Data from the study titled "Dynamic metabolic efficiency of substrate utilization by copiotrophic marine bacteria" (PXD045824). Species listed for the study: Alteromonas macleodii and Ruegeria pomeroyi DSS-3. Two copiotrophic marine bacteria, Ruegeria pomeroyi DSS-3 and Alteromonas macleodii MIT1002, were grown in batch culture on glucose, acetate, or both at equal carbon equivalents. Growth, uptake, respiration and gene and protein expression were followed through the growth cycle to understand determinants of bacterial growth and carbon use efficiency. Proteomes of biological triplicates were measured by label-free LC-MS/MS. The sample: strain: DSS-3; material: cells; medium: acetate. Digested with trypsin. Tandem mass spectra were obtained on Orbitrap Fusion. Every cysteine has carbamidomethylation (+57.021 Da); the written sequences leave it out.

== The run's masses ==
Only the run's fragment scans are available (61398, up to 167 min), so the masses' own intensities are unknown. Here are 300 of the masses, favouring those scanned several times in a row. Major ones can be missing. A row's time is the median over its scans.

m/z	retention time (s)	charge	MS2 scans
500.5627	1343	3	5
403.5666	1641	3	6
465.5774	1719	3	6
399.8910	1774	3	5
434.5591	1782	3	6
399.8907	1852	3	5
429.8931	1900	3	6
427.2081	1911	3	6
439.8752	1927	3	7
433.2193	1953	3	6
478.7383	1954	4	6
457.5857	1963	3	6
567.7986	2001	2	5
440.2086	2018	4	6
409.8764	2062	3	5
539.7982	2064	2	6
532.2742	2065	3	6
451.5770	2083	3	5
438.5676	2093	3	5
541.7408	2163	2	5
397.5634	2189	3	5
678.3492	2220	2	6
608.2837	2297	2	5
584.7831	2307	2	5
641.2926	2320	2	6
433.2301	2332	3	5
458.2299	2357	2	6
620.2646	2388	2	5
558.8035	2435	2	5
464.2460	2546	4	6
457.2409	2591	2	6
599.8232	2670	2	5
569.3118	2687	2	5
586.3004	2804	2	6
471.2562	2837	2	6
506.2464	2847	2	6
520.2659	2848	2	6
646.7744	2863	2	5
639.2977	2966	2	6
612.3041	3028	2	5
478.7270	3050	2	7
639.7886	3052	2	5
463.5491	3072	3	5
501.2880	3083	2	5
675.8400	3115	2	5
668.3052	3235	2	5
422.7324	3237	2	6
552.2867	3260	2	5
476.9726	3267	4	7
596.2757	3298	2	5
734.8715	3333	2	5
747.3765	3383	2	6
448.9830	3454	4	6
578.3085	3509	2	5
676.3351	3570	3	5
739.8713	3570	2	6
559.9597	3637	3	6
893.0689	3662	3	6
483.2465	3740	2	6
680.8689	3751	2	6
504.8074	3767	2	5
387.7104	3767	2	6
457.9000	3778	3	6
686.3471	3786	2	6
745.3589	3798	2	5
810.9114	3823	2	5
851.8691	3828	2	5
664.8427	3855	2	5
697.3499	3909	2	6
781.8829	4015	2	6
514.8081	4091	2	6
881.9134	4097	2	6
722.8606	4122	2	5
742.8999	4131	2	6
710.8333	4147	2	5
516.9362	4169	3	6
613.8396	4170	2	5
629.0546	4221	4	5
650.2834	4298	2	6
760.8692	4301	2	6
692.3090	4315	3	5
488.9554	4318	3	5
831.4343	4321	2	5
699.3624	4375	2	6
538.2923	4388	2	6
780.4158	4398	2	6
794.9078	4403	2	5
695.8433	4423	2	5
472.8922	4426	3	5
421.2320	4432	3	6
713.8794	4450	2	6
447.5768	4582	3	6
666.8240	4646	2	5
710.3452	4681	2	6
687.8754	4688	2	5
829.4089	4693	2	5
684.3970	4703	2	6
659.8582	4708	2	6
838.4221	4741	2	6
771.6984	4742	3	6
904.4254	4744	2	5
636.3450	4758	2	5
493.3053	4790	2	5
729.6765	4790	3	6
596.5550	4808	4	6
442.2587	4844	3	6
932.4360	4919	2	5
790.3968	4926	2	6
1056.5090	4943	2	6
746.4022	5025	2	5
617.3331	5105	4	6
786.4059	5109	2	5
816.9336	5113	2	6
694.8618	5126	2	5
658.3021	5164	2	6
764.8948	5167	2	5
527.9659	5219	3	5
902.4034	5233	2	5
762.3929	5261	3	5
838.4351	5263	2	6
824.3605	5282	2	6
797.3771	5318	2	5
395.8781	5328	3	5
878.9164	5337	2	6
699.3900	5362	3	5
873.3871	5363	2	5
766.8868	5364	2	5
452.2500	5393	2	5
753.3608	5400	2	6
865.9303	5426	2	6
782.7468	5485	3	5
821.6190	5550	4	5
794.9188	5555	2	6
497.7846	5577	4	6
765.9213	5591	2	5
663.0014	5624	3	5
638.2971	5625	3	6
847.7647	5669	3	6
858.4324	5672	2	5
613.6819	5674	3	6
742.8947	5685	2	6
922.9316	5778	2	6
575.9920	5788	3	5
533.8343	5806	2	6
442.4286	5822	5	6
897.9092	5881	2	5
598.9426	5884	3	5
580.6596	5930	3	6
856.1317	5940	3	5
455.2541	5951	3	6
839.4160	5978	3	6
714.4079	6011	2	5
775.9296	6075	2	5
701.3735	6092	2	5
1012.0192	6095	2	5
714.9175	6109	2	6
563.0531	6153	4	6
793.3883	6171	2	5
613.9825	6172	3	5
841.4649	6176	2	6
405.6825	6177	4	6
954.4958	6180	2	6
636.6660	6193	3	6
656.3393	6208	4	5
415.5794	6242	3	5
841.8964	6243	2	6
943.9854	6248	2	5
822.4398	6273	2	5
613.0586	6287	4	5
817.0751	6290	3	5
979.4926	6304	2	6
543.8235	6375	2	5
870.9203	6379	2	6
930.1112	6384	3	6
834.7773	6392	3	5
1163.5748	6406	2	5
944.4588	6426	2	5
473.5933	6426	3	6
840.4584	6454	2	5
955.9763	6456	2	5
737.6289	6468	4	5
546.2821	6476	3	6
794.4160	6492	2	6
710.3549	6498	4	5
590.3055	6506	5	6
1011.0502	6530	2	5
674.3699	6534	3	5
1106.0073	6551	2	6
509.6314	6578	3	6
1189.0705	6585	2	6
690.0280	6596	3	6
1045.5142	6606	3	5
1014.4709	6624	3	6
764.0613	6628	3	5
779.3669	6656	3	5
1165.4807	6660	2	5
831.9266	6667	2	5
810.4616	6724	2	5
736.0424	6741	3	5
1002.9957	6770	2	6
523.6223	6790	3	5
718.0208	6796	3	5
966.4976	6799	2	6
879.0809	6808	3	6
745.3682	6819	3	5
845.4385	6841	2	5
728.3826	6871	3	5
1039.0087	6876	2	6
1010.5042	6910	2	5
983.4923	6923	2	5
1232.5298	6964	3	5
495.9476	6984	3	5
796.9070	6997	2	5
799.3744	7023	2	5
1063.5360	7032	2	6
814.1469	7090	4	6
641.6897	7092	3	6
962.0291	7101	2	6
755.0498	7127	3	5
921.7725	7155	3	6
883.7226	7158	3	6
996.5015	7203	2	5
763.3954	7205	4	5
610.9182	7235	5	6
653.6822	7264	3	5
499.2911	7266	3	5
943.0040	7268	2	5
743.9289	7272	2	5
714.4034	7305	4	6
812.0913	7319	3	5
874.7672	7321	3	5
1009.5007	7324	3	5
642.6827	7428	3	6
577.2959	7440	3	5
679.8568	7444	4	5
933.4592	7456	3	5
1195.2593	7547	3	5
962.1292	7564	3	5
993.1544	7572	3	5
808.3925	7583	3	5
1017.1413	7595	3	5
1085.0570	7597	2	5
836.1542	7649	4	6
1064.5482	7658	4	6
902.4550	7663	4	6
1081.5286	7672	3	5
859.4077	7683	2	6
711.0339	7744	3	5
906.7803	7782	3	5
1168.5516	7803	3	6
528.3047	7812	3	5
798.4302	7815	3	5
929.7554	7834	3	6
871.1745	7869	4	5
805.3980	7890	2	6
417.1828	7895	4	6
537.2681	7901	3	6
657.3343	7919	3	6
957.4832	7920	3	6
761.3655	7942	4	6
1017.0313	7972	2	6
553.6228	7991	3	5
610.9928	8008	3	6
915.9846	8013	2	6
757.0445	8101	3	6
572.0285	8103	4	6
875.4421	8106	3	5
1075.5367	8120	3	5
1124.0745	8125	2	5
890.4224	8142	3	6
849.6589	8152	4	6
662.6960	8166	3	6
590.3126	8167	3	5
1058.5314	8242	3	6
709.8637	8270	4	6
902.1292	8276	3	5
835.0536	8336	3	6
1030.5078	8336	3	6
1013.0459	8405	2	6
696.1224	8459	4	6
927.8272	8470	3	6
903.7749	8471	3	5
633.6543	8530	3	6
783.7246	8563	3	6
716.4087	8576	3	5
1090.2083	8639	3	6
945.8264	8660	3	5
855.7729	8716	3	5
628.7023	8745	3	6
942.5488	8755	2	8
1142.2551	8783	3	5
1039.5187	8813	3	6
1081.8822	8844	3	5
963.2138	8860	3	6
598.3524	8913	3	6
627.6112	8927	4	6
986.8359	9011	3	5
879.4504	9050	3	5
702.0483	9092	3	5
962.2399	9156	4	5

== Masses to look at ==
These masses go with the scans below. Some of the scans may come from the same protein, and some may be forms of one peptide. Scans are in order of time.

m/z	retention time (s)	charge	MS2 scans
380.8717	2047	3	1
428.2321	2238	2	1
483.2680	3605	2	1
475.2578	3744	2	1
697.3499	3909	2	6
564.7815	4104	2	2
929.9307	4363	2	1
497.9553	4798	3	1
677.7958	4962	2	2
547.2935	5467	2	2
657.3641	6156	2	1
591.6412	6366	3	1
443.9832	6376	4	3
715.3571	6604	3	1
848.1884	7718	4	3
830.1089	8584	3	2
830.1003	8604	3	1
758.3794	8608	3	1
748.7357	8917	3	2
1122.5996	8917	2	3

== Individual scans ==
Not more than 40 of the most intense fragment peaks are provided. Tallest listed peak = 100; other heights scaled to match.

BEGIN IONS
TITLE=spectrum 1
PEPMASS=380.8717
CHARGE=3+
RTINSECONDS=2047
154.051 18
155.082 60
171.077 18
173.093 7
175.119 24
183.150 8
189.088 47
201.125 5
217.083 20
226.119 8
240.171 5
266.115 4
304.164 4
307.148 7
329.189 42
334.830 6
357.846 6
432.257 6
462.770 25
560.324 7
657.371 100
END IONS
Proposed sequence: SEGPIPQKER, 99%
Source protein: CTP synthase (pyrG, Q5LTV0)
Interpreted peaks: y1 175.119 | y2 304.164 | y3 432.257 | y4 560.324 | y5 657.371 | y5^2 329.189 | y8^2 462.770 | b2 217.083 | a2 189.088 | int(GP) 155.082 | int(PQ) 226.119

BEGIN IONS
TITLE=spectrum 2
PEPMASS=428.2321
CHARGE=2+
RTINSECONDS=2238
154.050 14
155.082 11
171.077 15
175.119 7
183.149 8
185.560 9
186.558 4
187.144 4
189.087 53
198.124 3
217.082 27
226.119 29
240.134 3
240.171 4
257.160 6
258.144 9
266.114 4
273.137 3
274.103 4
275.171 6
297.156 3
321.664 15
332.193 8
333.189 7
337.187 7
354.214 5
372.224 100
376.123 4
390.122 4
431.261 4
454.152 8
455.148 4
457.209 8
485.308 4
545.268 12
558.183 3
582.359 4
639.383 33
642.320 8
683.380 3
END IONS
Proposed sequence: SEGPIPQK, 99%
Source protein: CTP synthase (pyrG, Q5LTV0)
Interpreted peaks: y2 275.171 | y3 372.224 | y4 485.308 | y5 582.359 | y6 639.383 | b2 217.082 | b3 274.103 | y2-18 257.160 | y2-17 258.144 | y3-18 354.214 | a2 189.087 | int(GP) 155.082 | int(PQ-28) 198.124 | int(PQ) 226.119

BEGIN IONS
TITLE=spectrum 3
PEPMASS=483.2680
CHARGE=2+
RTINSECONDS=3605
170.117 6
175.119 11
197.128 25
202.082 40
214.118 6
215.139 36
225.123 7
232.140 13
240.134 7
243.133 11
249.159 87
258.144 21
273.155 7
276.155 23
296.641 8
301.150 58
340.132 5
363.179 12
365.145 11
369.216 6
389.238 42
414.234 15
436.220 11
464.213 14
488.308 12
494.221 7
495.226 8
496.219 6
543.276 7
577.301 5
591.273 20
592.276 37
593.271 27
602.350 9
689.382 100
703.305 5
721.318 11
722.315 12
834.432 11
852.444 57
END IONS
Proposed sequence: IYSNVLEK, 99%
Source protein: CTP synthase (pyrG, Q5LTV0)
Interpreted peaks: y2 276.155 | y3 389.238 | y4 488.308 | y5 602.350 | y6 689.382 | y7 852.444 | b5 577.301 | y2-18 258.144 | y7-18 834.432 | a2 249.159 | int(SN) 202.082 | int(NV) 214.118 | int(LE-28) 215.139 | int(LE-18) 225.123 | int(LE) 243.133 | int(SNV) 301.150 | int(YSN) 365.145 | int(SNVL) 414.234 | int(YSNV) 464.213

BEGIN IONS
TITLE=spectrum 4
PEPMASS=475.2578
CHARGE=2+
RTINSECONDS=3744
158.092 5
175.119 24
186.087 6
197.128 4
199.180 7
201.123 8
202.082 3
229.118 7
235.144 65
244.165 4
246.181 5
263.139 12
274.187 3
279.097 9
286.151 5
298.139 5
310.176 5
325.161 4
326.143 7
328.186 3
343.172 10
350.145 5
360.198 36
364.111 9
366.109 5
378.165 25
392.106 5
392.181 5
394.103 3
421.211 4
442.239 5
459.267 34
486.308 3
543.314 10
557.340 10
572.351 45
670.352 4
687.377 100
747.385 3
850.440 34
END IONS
Proposed sequence: VYDLVGQR, 99%
Source protein: (S)-2-haloacid dehalogenase (dehII, Q5LKE4)
Interpreted peaks: y1 175.119 | y3 360.198 | y4 459.267 | y5 572.351 | y6 687.377 | y7 850.440 | b2 263.139 | b3 378.165 | y1-17 158.092 | y2-17 286.151 | y3-17 343.172 | y4-17 442.239 | y6-17 670.352 | a2 235.144 | int(GQ) 186.087 | int(DL-28) 201.123 | int(DL) 229.118 | int(YD) 279.097 | int(DLV) 328.186 | int(YDL) 392.181

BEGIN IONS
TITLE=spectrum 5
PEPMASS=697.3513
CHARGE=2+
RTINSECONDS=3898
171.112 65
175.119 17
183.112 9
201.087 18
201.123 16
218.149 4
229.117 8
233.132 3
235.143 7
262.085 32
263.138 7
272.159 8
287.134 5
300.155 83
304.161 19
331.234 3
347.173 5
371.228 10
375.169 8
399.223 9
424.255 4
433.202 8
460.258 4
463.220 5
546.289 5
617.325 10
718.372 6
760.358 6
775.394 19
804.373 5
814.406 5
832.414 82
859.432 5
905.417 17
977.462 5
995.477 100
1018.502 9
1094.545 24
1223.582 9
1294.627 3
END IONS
Proposed sequence: VAEVYGGTAIEER, 99%
Source protein: CTP synthase (pyrG, Q5LTV0)
Interpreted peaks: y1 175.119 | y2 304.161 | y3 433.202 | y4 546.289 | y5 617.325 | y6 718.372 | y7 775.394 | y8 832.414 | y9 995.477 | y10 1094.545 | y11 1223.582 | y12 1294.627 | b2 171.112 | b3 300.155 | b4 399.223 | y2-17 287.134 | y8-18 814.406 | y9-18 977.462 | a3 272.159 | a4 371.228 | int(AE) 201.087 | int(EV-28) 201.123 | int(EV) 229.117 | int(VY-28) 235.143 | int(VY) 263.138 | int(AEVY) 463.220
Further peaks fit a co-eluting peptide: GGM(ox)ILTNDEDIAK (2+), giving y2 218.149 | b3 262.085 | y3 331.234 | b4 375.169 | y7 804.373 | y8 905.417 | y9 1018.502

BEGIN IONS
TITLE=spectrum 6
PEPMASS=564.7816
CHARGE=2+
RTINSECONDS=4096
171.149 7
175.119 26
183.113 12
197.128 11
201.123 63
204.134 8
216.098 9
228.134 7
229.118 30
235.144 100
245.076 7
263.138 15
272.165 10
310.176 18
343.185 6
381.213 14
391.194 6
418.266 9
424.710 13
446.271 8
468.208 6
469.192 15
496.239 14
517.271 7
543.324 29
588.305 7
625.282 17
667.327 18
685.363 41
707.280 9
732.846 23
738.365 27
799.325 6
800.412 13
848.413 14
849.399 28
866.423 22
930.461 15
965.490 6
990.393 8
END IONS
Proposed sequence: YVQLEDAYK, 99%
Source protein: CTP synthase (pyrG, Q5LTV0)
Interpreted peaks: y2 310.176 | y3 381.213 | y4 496.239 | y5 625.282 | y6 738.365 | y7 866.423 | y8 965.490 | b2 263.138 | b3 391.194 | y7-18 848.413 | y7-17 849.399 | y7-18^2 424.710 | a2 235.144 | int(VQ) 228.134 | int(ED) 245.076

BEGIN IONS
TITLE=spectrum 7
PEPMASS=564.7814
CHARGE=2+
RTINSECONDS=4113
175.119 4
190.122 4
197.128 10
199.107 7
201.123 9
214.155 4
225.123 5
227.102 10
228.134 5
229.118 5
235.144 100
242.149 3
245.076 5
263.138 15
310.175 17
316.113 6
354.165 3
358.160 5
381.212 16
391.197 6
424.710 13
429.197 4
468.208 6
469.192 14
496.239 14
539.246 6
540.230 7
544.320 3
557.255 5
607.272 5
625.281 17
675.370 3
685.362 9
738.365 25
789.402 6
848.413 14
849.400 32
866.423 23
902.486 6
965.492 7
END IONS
Same precursor as scan 6 and at about the same time. The peaks in common include scan 6's b3, y2, y3, y4, y5, y6, y7 and y8.
Proposed sequence: YVQLEDAYK, 99%
Source protein: CTP synthase (pyrG, Q5LTV0)
Interpreted peaks: y2 310.175 | y3 381.212 | y4 496.239 | y5 625.281 | y6 738.365 | y7 866.423 | y8 965.492 | b2 263.138 | b3 391.197 | y5-18 607.272 | y7-18 848.413 | y7-17 849.400 | y7-18^2 424.710 | a2 235.144 | int(QL-28) 214.155 | int(VQ) 228.134 | int(QL) 242.149 | int(ED) 245.076 | int(EDA) 316.113 | int(LED) 358.160 | int(LEDA) 429.197

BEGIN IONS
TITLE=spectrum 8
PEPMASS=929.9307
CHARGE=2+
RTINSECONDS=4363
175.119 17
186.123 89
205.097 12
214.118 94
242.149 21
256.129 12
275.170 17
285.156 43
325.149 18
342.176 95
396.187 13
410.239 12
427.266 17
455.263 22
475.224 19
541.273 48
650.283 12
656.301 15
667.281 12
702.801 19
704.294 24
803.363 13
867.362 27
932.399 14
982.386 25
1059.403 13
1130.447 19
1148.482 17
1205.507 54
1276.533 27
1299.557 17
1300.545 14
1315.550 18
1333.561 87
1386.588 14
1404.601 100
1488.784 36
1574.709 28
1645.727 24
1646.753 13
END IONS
Proposed sequence: NVAGIAGAGSEEFDHEAGK, 99%
Source protein: CTP synthase (pyrG, Q5LTV0)
Interpreted peaks: y3 275.170 | y5 541.273 | y6 656.301 | y7 803.363 | y8 932.399 | y10 1148.482 | y11 1205.507 | y12 1276.533 | y13 1333.561 | y13^2 667.281 | y14 1404.601 | y14^2 702.801 | y16 1574.709 | y17 1645.727 | b2 214.118 | b3 285.156 | b4 342.176 | b5 455.263 | y13-18 1315.550 | y14-18 1386.588 | b4-17 325.149 | a2 186.123 | a5 427.266 | int(AGI) 242.149

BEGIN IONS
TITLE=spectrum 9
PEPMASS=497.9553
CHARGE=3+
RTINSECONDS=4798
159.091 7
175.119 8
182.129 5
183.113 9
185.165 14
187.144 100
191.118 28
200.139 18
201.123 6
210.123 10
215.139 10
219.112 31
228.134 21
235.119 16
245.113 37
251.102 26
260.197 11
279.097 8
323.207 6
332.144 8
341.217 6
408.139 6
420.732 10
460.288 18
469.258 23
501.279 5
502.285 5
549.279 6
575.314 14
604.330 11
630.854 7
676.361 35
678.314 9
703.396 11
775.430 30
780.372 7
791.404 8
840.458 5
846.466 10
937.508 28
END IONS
Proposed sequence: TIQVIPHVTNEIK, 99%
Source protein: CTP synthase (pyrG, Q5LTV0)
Interpreted peaks: y2 260.197 | y5 604.330 | y6 703.396 | y7 840.458 | y7^2 420.732 | y8 937.508 | y8^2 469.258 | b2 215.139 | y11-17^2 630.854 | a2 187.144 | int(IQV) 341.217 | int(PHVTN) 549.279

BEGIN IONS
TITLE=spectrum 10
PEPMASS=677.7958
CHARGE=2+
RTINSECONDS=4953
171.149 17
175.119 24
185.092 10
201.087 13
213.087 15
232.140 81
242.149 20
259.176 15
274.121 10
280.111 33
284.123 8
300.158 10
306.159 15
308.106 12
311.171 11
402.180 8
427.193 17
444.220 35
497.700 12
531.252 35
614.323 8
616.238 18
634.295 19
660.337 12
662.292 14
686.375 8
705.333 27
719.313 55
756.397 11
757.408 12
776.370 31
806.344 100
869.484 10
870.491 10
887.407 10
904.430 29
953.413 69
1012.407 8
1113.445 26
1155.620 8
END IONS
Proposed sequence: AGLCFSGMSPDGR, 99%
Source protein: CTP synthase (pyrG, Q5LTV0)
Interpreted peaks: y1 175.119 | y2 232.140 | y4 444.220 | y5 531.252 | y6 662.292 | y7 719.313 | y8 806.344 | y9 953.413 | y10 1113.445 | b3 242.149 | b4 402.180 | y4-17 427.193 | int(SP) 185.092 | int(PD) 213.087 | int(LC) 274.121 | int(CF-28) 280.111 | int(CF) 308.106

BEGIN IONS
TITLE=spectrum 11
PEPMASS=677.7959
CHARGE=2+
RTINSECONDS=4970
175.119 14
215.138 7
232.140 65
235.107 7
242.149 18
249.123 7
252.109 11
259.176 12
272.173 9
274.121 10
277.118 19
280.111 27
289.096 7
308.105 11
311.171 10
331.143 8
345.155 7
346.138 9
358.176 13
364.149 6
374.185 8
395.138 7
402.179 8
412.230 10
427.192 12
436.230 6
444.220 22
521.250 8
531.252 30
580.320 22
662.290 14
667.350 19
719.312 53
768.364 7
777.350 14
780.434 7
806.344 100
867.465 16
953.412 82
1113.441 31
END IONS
Same precursor as scan 10 and at about the same time. The peaks in common include that scan's y2, y4, y5, y6, y7, y8, y9 and y10.
Proposed sequence: AGLCFSGMSPDGR, 99%
Source protein: CTP synthase (pyrG, Q5LTV0)
Interpreted peaks: y1 175.119 | y2 232.140 | y4 444.220 | y5 531.252 | y6 662.290 | y7 719.312 | y8 806.344 | y9 953.412 | y10 1113.441 | b3 242.149 | b4 402.179 | y4-17 427.192 | a4 374.185 | int(FS) 235.107 | int(LC) 274.121 | int(CF-28) 280.111 | int(CF) 308.105 | int(GLC) 331.143 | int(CFS) 395.138

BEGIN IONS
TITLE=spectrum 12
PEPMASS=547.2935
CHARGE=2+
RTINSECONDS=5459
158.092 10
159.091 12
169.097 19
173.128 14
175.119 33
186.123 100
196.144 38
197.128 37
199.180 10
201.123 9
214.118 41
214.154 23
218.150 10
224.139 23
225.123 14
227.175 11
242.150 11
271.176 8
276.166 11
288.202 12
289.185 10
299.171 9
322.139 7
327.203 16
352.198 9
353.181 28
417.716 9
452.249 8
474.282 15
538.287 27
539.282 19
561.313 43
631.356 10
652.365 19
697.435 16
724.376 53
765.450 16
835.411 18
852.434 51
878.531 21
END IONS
Proposed sequence: QLQYSWLR, 99%
Source protein: (S)-2-haloacid dehalogenase (dehII, Q5LKE4)
Interpreted peaks: y1 175.119 | y2 288.202 | y3 474.282 | y4 561.313 | y5 724.376 | y6 852.434 | b2 242.150 | y1-17 158.092 | y2-17 271.176 | y6-17 835.411 | y6-18^2 417.716 | b2-18 224.139 | b2-17 225.123 | b3-18 352.198 | b3-17 353.181 | a2 214.154 | prec-18^2 538.287 | imm(W) 159.091
Further peaks fit a co-eluting peptide: NVLILSYAAK (2+), giving b2 214.118 | y2 218.150 | y3 289.185 | b3 327.203 | y4 452.249 | y5 539.282 | y6 652.365 | y7 765.450 | y8 878.531

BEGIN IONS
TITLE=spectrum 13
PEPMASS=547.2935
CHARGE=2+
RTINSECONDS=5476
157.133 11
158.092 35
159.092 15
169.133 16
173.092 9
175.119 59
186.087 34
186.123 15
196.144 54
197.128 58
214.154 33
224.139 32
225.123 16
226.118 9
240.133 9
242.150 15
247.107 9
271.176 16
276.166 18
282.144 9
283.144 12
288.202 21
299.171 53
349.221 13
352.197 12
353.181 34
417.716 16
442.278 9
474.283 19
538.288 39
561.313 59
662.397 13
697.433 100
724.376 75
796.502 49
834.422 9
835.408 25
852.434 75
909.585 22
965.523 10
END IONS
The same precursor as scan 12 and at about the same time. Shared peaks include that scan's b2, y1, y2, y3, y4, y5 and y6.
Proposed sequence: QLQYSWLR, 99%
Source protein: (S)-2-haloacid dehalogenase (dehII, Q5LKE4)
Interpreted peaks: y1 175.119 | y2 288.202 | y3 474.283 | y4 561.313 | y5 724.376 | y6 852.434 | y7 965.523 | b2 242.150 | y1-17 158.092 | y2-17 271.176 | y6-18 834.422 | y6-17 835.408 | y6-18^2 417.716 | b2-18 224.139 | b2-17 225.123 | b3-18 352.197 | b3-17 353.181 | a2 214.154 | prec-18^2 538.288 | imm(W) 159.092

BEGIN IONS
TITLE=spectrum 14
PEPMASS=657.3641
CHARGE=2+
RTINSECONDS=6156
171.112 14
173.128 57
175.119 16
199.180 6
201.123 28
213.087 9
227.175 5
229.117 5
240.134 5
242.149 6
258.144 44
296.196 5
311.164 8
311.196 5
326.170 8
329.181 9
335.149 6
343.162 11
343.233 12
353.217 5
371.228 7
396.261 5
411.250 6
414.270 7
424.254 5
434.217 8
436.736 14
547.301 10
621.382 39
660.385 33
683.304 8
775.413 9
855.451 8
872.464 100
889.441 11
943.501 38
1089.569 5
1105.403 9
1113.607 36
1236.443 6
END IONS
Proposed sequence: SIGLAPDILVCR, 65%; else SIGIAPDILVCR, 30%
These differ only by I and L, which have the same mass.
Source protein: CTP synthase (pyrG, Q5LTV0)
Interpreted peaks for the first candidate: y1 175.119 | y2 335.149 | y3 434.217 | y4 547.301 | y5 660.385 | y6 775.413 | y7 872.464 | y7^2 436.736 | y8 943.501 | y10 1113.607 | b2 201.123 | b3 258.144 | b4 371.228 | b3-18 240.134 | b4-18 353.217 | b5-18 424.254 | a2 173.128 | a4 343.233 | int(IG) 171.112 | int(IL-28) 199.180 | int(PD) 213.087 | int(IL) 227.175 | int(DI) 229.117 | int(GLA) 242.149 | int(PDI) 326.170

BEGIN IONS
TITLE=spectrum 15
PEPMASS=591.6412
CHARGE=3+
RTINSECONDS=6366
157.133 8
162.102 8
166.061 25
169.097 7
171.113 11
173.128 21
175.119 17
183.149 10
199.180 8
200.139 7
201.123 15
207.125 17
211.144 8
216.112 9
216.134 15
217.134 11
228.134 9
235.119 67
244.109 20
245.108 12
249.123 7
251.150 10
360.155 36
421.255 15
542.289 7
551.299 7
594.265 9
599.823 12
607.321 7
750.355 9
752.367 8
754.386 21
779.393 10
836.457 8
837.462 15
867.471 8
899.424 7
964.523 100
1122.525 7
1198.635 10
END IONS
Proposed sequence: SKPFDPHPLFADFVR, 99%
Source protein: CTP synthase (pyrG, Q5LTV0)
Interpreted peaks: y1 175.119 | y3 421.255 | y5 607.321 | y6 754.386 | y7 867.471 | y8 964.523 | y9^2 551.299 | y10 1198.635 | y10^2 599.823 | y13^2 779.393 | b2 216.134 | y9-18^2 542.289 | int(PFD) 360.155 | int(PFDPH) 594.265

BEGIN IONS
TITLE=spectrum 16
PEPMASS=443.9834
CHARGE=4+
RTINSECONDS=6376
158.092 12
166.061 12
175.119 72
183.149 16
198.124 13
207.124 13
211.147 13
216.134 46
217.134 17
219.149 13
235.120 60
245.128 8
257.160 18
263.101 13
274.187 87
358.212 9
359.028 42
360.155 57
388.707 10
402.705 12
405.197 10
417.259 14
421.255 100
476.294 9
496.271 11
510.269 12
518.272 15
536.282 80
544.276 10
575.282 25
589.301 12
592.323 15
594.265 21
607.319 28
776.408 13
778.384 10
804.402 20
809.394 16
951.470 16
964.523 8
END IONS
Same neutral mass as scan 15, at another charge and at about the same time. Shared peaks include scan 15's b2, y1, y3, y5 and y8.
Proposed sequence: SKPFDPHPLFADFVR, 99%
Source protein: CTP synthase (pyrG, Q5LTV0)
Interpreted peaks: y1 175.119 | y2 274.187 | y3 421.255 | y4 536.282 | y5 607.319 | y8 964.523 | b2 216.134 | b5 575.282 | b7 809.394 | b7^2 405.197 | b9^2 510.269 | y1-17 158.092 | y2-17 257.160 | y4-18 518.272 | b2-18 198.124 | int(PH-28) 207.124 | int(PF-28) 217.134 | int(PH) 235.120 | int(PF) 245.128 | int(FD) 263.101 | int(PLF) 358.212 | int(PFD) 360.155 | int(PLFAD) 544.276 | int(PHPLF) 592.323 | int(PFDPH) 594.265

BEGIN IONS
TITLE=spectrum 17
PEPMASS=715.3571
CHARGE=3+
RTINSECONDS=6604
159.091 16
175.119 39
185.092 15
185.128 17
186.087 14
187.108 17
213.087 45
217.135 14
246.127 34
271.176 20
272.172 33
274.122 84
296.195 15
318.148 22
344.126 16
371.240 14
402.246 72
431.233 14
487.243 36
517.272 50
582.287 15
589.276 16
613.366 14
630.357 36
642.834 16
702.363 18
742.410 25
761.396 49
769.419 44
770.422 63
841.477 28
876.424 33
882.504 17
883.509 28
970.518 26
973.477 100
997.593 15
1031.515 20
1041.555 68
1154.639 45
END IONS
Proposed sequence: GAGLETAILSNGSPDMLDGAVR, 90%
Source protein: (S)-2-haloacid dehalogenase (dehII, Q5LKE4)
Interpreted peaks: y1 175.119 | y4 402.246 | y5 517.272 | y6 630.357 | y7 761.396 | y8 876.424 | y9 973.477 | y9^2 487.243 | b3 186.087 | b7-18 582.287 | int(PDM) 344.126
Further peaks fit a co-eluting peptide: ICIAEVEEIVPR (2+), giving y2 272.172 | b2 274.122 | y3 371.240 | y5 613.366 | y6 742.410 | y7 841.477 | y8 970.518 | y9 1041.555 | y10 1154.639

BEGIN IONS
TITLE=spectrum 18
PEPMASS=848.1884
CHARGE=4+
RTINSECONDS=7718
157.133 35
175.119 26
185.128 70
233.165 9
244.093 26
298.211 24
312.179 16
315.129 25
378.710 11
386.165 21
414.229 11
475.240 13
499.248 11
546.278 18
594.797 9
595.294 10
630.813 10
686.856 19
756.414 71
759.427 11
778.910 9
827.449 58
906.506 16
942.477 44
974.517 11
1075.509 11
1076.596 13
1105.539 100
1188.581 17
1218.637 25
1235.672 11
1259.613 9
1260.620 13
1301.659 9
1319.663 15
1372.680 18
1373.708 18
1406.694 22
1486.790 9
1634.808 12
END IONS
Proposed sequence: LALFCNVRPDSVIAAQDLSTIYDAPLAYHR, 99%
Source protein: CTP synthase (pyrG, Q5LTV0)
Interpreted peaks: y1 175.119 | y2 312.179 | y3 475.240 | y4 546.278 | y6 756.414 | y6^2 378.710 | y7 827.449 | y7^2 414.229 | y8 942.477 | y9 1105.539 | y11 1319.663 | y12 1406.694 | y14 1634.808 | b2 185.128 | b3 298.211 | b8 974.517 | b12^2 686.856 | b14^2 778.910 | y11-18 1301.659 | a2 157.133 | int(QD) 244.093 | int(AQD) 315.129 | int(AAQD) 386.165

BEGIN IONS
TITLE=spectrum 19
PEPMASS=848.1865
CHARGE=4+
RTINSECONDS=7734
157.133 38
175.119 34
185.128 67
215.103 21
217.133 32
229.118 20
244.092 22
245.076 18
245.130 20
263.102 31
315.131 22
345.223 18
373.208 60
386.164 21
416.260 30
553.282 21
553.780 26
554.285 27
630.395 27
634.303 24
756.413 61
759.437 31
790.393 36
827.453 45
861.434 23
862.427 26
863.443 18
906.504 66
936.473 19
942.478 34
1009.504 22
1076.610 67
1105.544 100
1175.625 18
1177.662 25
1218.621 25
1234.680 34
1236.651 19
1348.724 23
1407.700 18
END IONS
The same precursor as scan 18 and at about the same time. The peaks in common include that scan's b2, y1, y6, y7, y8 and y9.
Proposed sequence: LALFCNVRPDSVIAAQDLSTIYDAPLAYHR, 90%
Source protein: CTP synthase (pyrG, Q5LTV0)
Interpreted peaks: y1 175.119 | y6 756.413 | y7 827.453 | y8 942.478 | y9 1105.544 | y9^2 553.282 | y10 1218.621 | y18^2 1009.504 | b2 185.128 | a2 157.133 | int(AQD) 315.131 | int(AAQD) 386.164 | y9^2+i 553.780 | y9^2+2i 554.285

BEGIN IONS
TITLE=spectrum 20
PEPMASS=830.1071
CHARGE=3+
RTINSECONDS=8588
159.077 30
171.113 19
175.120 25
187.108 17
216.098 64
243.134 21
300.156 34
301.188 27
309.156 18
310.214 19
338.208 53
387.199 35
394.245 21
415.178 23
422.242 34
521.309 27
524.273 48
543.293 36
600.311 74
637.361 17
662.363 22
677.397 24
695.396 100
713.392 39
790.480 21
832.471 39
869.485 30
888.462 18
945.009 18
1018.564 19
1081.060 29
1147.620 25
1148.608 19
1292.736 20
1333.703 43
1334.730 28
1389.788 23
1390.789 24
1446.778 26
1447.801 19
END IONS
Proposed sequence: SAGLGDVLDDVLSVESVGIFKPDR, 90%
Source protein: (S)-2-haloacid dehalogenase (dehII, Q5LKE4)
Interpreted peaks: y1 175.120 | y3 387.199 | y5 662.363 | y7 832.471 | y9 1018.564 | y10 1147.620 | y12 1333.703 | y13 1446.778 | y16^2 888.462 | y17^2 945.009 | b2 159.077 | b3 216.098 | b8 713.392 | b23-18^2 1148.608

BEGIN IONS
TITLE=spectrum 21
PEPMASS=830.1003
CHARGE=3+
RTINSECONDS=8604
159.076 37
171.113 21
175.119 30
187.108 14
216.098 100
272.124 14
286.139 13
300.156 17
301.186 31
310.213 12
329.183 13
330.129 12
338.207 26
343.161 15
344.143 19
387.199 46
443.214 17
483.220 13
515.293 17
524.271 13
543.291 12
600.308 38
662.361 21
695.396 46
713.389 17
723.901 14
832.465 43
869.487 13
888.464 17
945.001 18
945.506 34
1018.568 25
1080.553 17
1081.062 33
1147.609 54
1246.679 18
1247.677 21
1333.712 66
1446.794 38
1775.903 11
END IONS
Same precursor as scan 20 and at about the same time. The peaks in common include scan 20's y5, y7, y9, y10, y12, y13, y16^2 and y17^2.
Proposed sequence: SAGLGDVLDDVLSVESVGIFKPDR, 99%
Source protein: (S)-2-haloacid dehalogenase (dehII, Q5LKE4)
Interpreted peaks: y1 175.119 | y3 387.199 | y4 515.293 | y5 662.361 | y7 832.465 | y9 1018.568 | y10 1147.609 | y11 1246.679 | y12 1333.712 | y13 1446.794 | y13^2 723.901 | y16 1775.903 | y16^2 888.464 | y17^2 945.001 | y20^2 1080.553 | b2 159.076 | b3 216.098 | b4 329.183 | b8 713.389 | b6-18 483.220 | a4 301.186 | int(GL) 171.113 | int(SV) 187.108 | int(GDV) 272.124 | int(LGD) 286.139 | int(DDV) 330.129 | int(GLGD) 343.161 | int(LDD) 344.143 | int(DVLD) 443.214 | y17^2+i 945.506 | y20^2+i 1081.062 | y11+i 1247.677

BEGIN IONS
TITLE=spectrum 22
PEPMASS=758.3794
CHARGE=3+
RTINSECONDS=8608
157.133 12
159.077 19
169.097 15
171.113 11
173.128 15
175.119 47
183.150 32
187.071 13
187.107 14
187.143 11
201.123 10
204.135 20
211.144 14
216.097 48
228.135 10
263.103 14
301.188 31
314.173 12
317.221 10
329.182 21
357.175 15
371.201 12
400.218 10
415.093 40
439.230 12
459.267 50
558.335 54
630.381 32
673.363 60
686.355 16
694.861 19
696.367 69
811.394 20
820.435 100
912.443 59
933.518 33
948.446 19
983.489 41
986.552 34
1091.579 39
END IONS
Proposed sequence: PITTCIFDAYGTLFDVAAAAR, 99%
Source protein: (S)-2-haloacid dehalogenase (dehII, Q5LKE4)
Interpreted peaks: y1 175.119 | y5 459.267 | y6 558.335 | y7 673.363 | y8 820.435 | y9 933.518 | y11 1091.579 | b2 211.144 | b6 686.355 | b8 948.446 | y4-17 371.201 | a2 183.150 | int(GT) 159.077 | int(VA) 171.113 | int(DA) 187.071 | int(FD) 263.103 | int(DVAA) 357.175

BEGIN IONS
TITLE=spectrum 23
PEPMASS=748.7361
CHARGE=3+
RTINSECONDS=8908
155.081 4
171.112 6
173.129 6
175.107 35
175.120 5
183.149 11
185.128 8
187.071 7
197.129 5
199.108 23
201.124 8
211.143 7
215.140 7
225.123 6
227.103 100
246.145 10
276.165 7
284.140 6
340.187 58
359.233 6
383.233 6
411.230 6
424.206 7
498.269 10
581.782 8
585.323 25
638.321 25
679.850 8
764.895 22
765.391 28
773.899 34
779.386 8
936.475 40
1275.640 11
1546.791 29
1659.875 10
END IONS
Proposed sequence: LPWTPDHILSDLTGIPELAGV, 90%
Source protein: (S)-2-haloacid dehalogenase (dehII, Q5LKE4)
Interpreted peaks: y2 175.107 | y3 246.145 | y4 359.233 | y6 585.323 | b2 211.143 | b4 498.269 | b7^2 424.206 | b11 1275.640 | b11^2 638.321 | b14 1546.791 | b14^2 773.899 | b15 1659.875 | b14-18^2 764.895 | a2 183.149 | int(GI) 171.112 | int(LS-28) 173.129 | int(LA) 185.128 | int(LT-18) 197.129 | int(TP) 199.108 | int(LS) 201.124 | int(LT) 215.140 | int(PE) 227.103 | int(PW) 284.140 | int(IPE) 340.187 | b14-18^2+i 765.391

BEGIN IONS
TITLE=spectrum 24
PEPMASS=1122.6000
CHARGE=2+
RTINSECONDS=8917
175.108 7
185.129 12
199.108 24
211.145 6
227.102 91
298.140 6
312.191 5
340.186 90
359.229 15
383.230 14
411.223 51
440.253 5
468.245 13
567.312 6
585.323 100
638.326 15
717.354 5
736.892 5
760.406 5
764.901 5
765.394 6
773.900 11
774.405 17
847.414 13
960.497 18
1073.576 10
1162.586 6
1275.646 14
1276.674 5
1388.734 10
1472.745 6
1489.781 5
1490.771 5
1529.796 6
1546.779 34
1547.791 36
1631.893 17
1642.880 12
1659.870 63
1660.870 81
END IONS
Same neutral mass as scan 23, in a different charge state and at about the same time. Recurring here: that scan's b11, b11^2, b14, b14^2, b15, y2, y4 and y6.
Proposed sequence: LPWTPDHILSDLTGIPELAGV, 98%
Source protein: (S)-2-haloacid dehalogenase (dehII, Q5LKE4)
Interpreted peaks: y2 175.108 | y4 359.229 | y6 585.323 | b2 211.145 | b7 847.414 | b8 960.497 | b9 1073.576 | b11 1275.646 | b11^2 638.326 | b12 1388.734 | b13 1489.781 | b14 1546.779 | b14^2 773.900 | b15 1659.870 | y6-18 567.312 | y16-18 1631.893 | b14-18^2 764.901 | int(LA) 185.129 | int(TP) 199.108 | int(PE) 227.102 | int(IPE) 340.186 | int(PELA) 411.223 | int(PELAG) 468.245 | b14^2+i 774.405 | b14+i 1547.791 | b15+i 1660.870

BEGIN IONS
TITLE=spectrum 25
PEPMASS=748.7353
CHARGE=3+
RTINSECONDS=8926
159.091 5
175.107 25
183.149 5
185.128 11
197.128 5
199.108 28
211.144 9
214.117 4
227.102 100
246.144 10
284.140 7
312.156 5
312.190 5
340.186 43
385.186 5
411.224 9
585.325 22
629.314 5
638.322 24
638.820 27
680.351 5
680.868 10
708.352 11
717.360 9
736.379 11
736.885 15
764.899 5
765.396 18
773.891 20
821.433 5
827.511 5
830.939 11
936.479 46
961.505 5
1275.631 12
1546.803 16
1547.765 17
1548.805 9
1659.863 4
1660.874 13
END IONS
The same neutral mass as scan 24, in a different charge state and at about the same time. Shared peaks include scan 24's b2, b11, b11^2, b14, b14^2, b15, y2 and y6.
Proposed sequence: LPWTPDHILSDLTGIPELAGV, 90%
Source protein: (S)-2-haloacid dehalogenase (dehII, Q5LKE4)
Interpreted peaks: y2 175.107 | y3 246.144 | y6 585.325 | b2 211.144 | b11 1275.631 | b11^2 638.322 | b14 1546.803 | b14^2 773.891 | b15 1659.863 | b11-18^2 629.314 | b13-18^2 736.379 | b14-18^2 764.899 | b15-18^2 821.433 | a2 183.149 | int(IPE) 340.186 | int(PWT) 385.186 | int(PELA) 411.224 | imm(W) 159.091 | b11^2+i 638.820 | b13-18^2+i 736.885

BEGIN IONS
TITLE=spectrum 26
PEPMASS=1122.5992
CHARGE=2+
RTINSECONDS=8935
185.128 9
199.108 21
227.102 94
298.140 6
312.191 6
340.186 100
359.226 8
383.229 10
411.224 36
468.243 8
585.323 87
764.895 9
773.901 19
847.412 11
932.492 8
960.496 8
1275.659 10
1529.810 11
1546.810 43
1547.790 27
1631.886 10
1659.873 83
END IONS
The same neutral mass as scan 25, in a different charge state and at about the same time. Shared peaks include that scan's b11, b14, b14^2, b15 and y6.
Proposed sequence: LPWTPDHILSDLTGIPELAGV, 90%
Source protein: (S)-2-haloacid dehalogenase (dehII, Q5LKE4)
Interpreted peaks: y4 359.226 | y6 585.323 | b7 847.412 | b8 960.496 | b11 1275.659 | b14 1546.810 | b14^2 773.901 | b15 1659.873 | y16-18 1631.886 | b14-18^2 764.895 | int(LA) 185.128 | int(TP) 199.108 | int(PE) 227.102 | int(IPE) 340.186 | int(PELA) 411.224 | int(PELAG) 468.243

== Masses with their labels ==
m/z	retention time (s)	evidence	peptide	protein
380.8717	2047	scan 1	SEGPIPQKER	pyrG
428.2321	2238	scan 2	SEGPIPQK	pyrG
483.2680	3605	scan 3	IYSNVLEK	pyrG
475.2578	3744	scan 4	VYDLVGQR	dehII
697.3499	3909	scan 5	VAEVYGGTAIEER	pyrG
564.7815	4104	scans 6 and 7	YVQLEDAYK	pyrG
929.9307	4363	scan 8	NVAGIAGAGSEEFDHEAGK	pyrG
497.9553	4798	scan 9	TIQVIPHVTNEIK	pyrG
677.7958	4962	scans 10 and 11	AGLCFSGMSPDGR	pyrG
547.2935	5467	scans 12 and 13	QLQYSWLR	dehII
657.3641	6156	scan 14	SIGLAPDILVCR (I or L uncertain)	pyrG
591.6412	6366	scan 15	SKPFDPHPLFADFVR	pyrG
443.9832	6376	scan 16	SKPFDPHPLFADFVR	pyrG
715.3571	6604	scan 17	GAGLETAILSNGSPDMLDGAVR	dehII
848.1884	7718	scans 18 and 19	LALFCNVRPDSVIAAQDLSTIYDAPLAYHR	pyrG
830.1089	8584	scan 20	SAGLGDVLDDVLSVESVGIFKPDR	dehII
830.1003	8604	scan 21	SAGLGDVLDDVLSVESVGIFKPDR	dehII
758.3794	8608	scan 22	PITTCIFDAYGTLFDVAAAAR	dehII
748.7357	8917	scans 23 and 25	LPWTPDHILSDLTGIPELAGV	dehII
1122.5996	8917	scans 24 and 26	LPWTPDHILSDLTGIPELAGV	dehII

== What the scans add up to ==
- Scans 1, 2, 3, 5, 6, 7, 8, 9, 10, 11, 14, 15, 16, 18 and 19: 11 peptides of CTP synthase (pyrG, Q5LTV0). These scans cover residues 94-101, 111-123, 199-220, 223-252, 298-306, 393-411, 458-470, 488-500 and 524-538 of its 547 residues.
- Scans 4, 12, 13, 17, 20, 21, 22, 23, 24, 25 and 26: 6 peptides of (S)-2-haloacid dehalogenase (dehII, Q5LKE4). These scans cover residues 2-22, 48-55, 113-158, 160-167 and 208-228 of its 228 residues.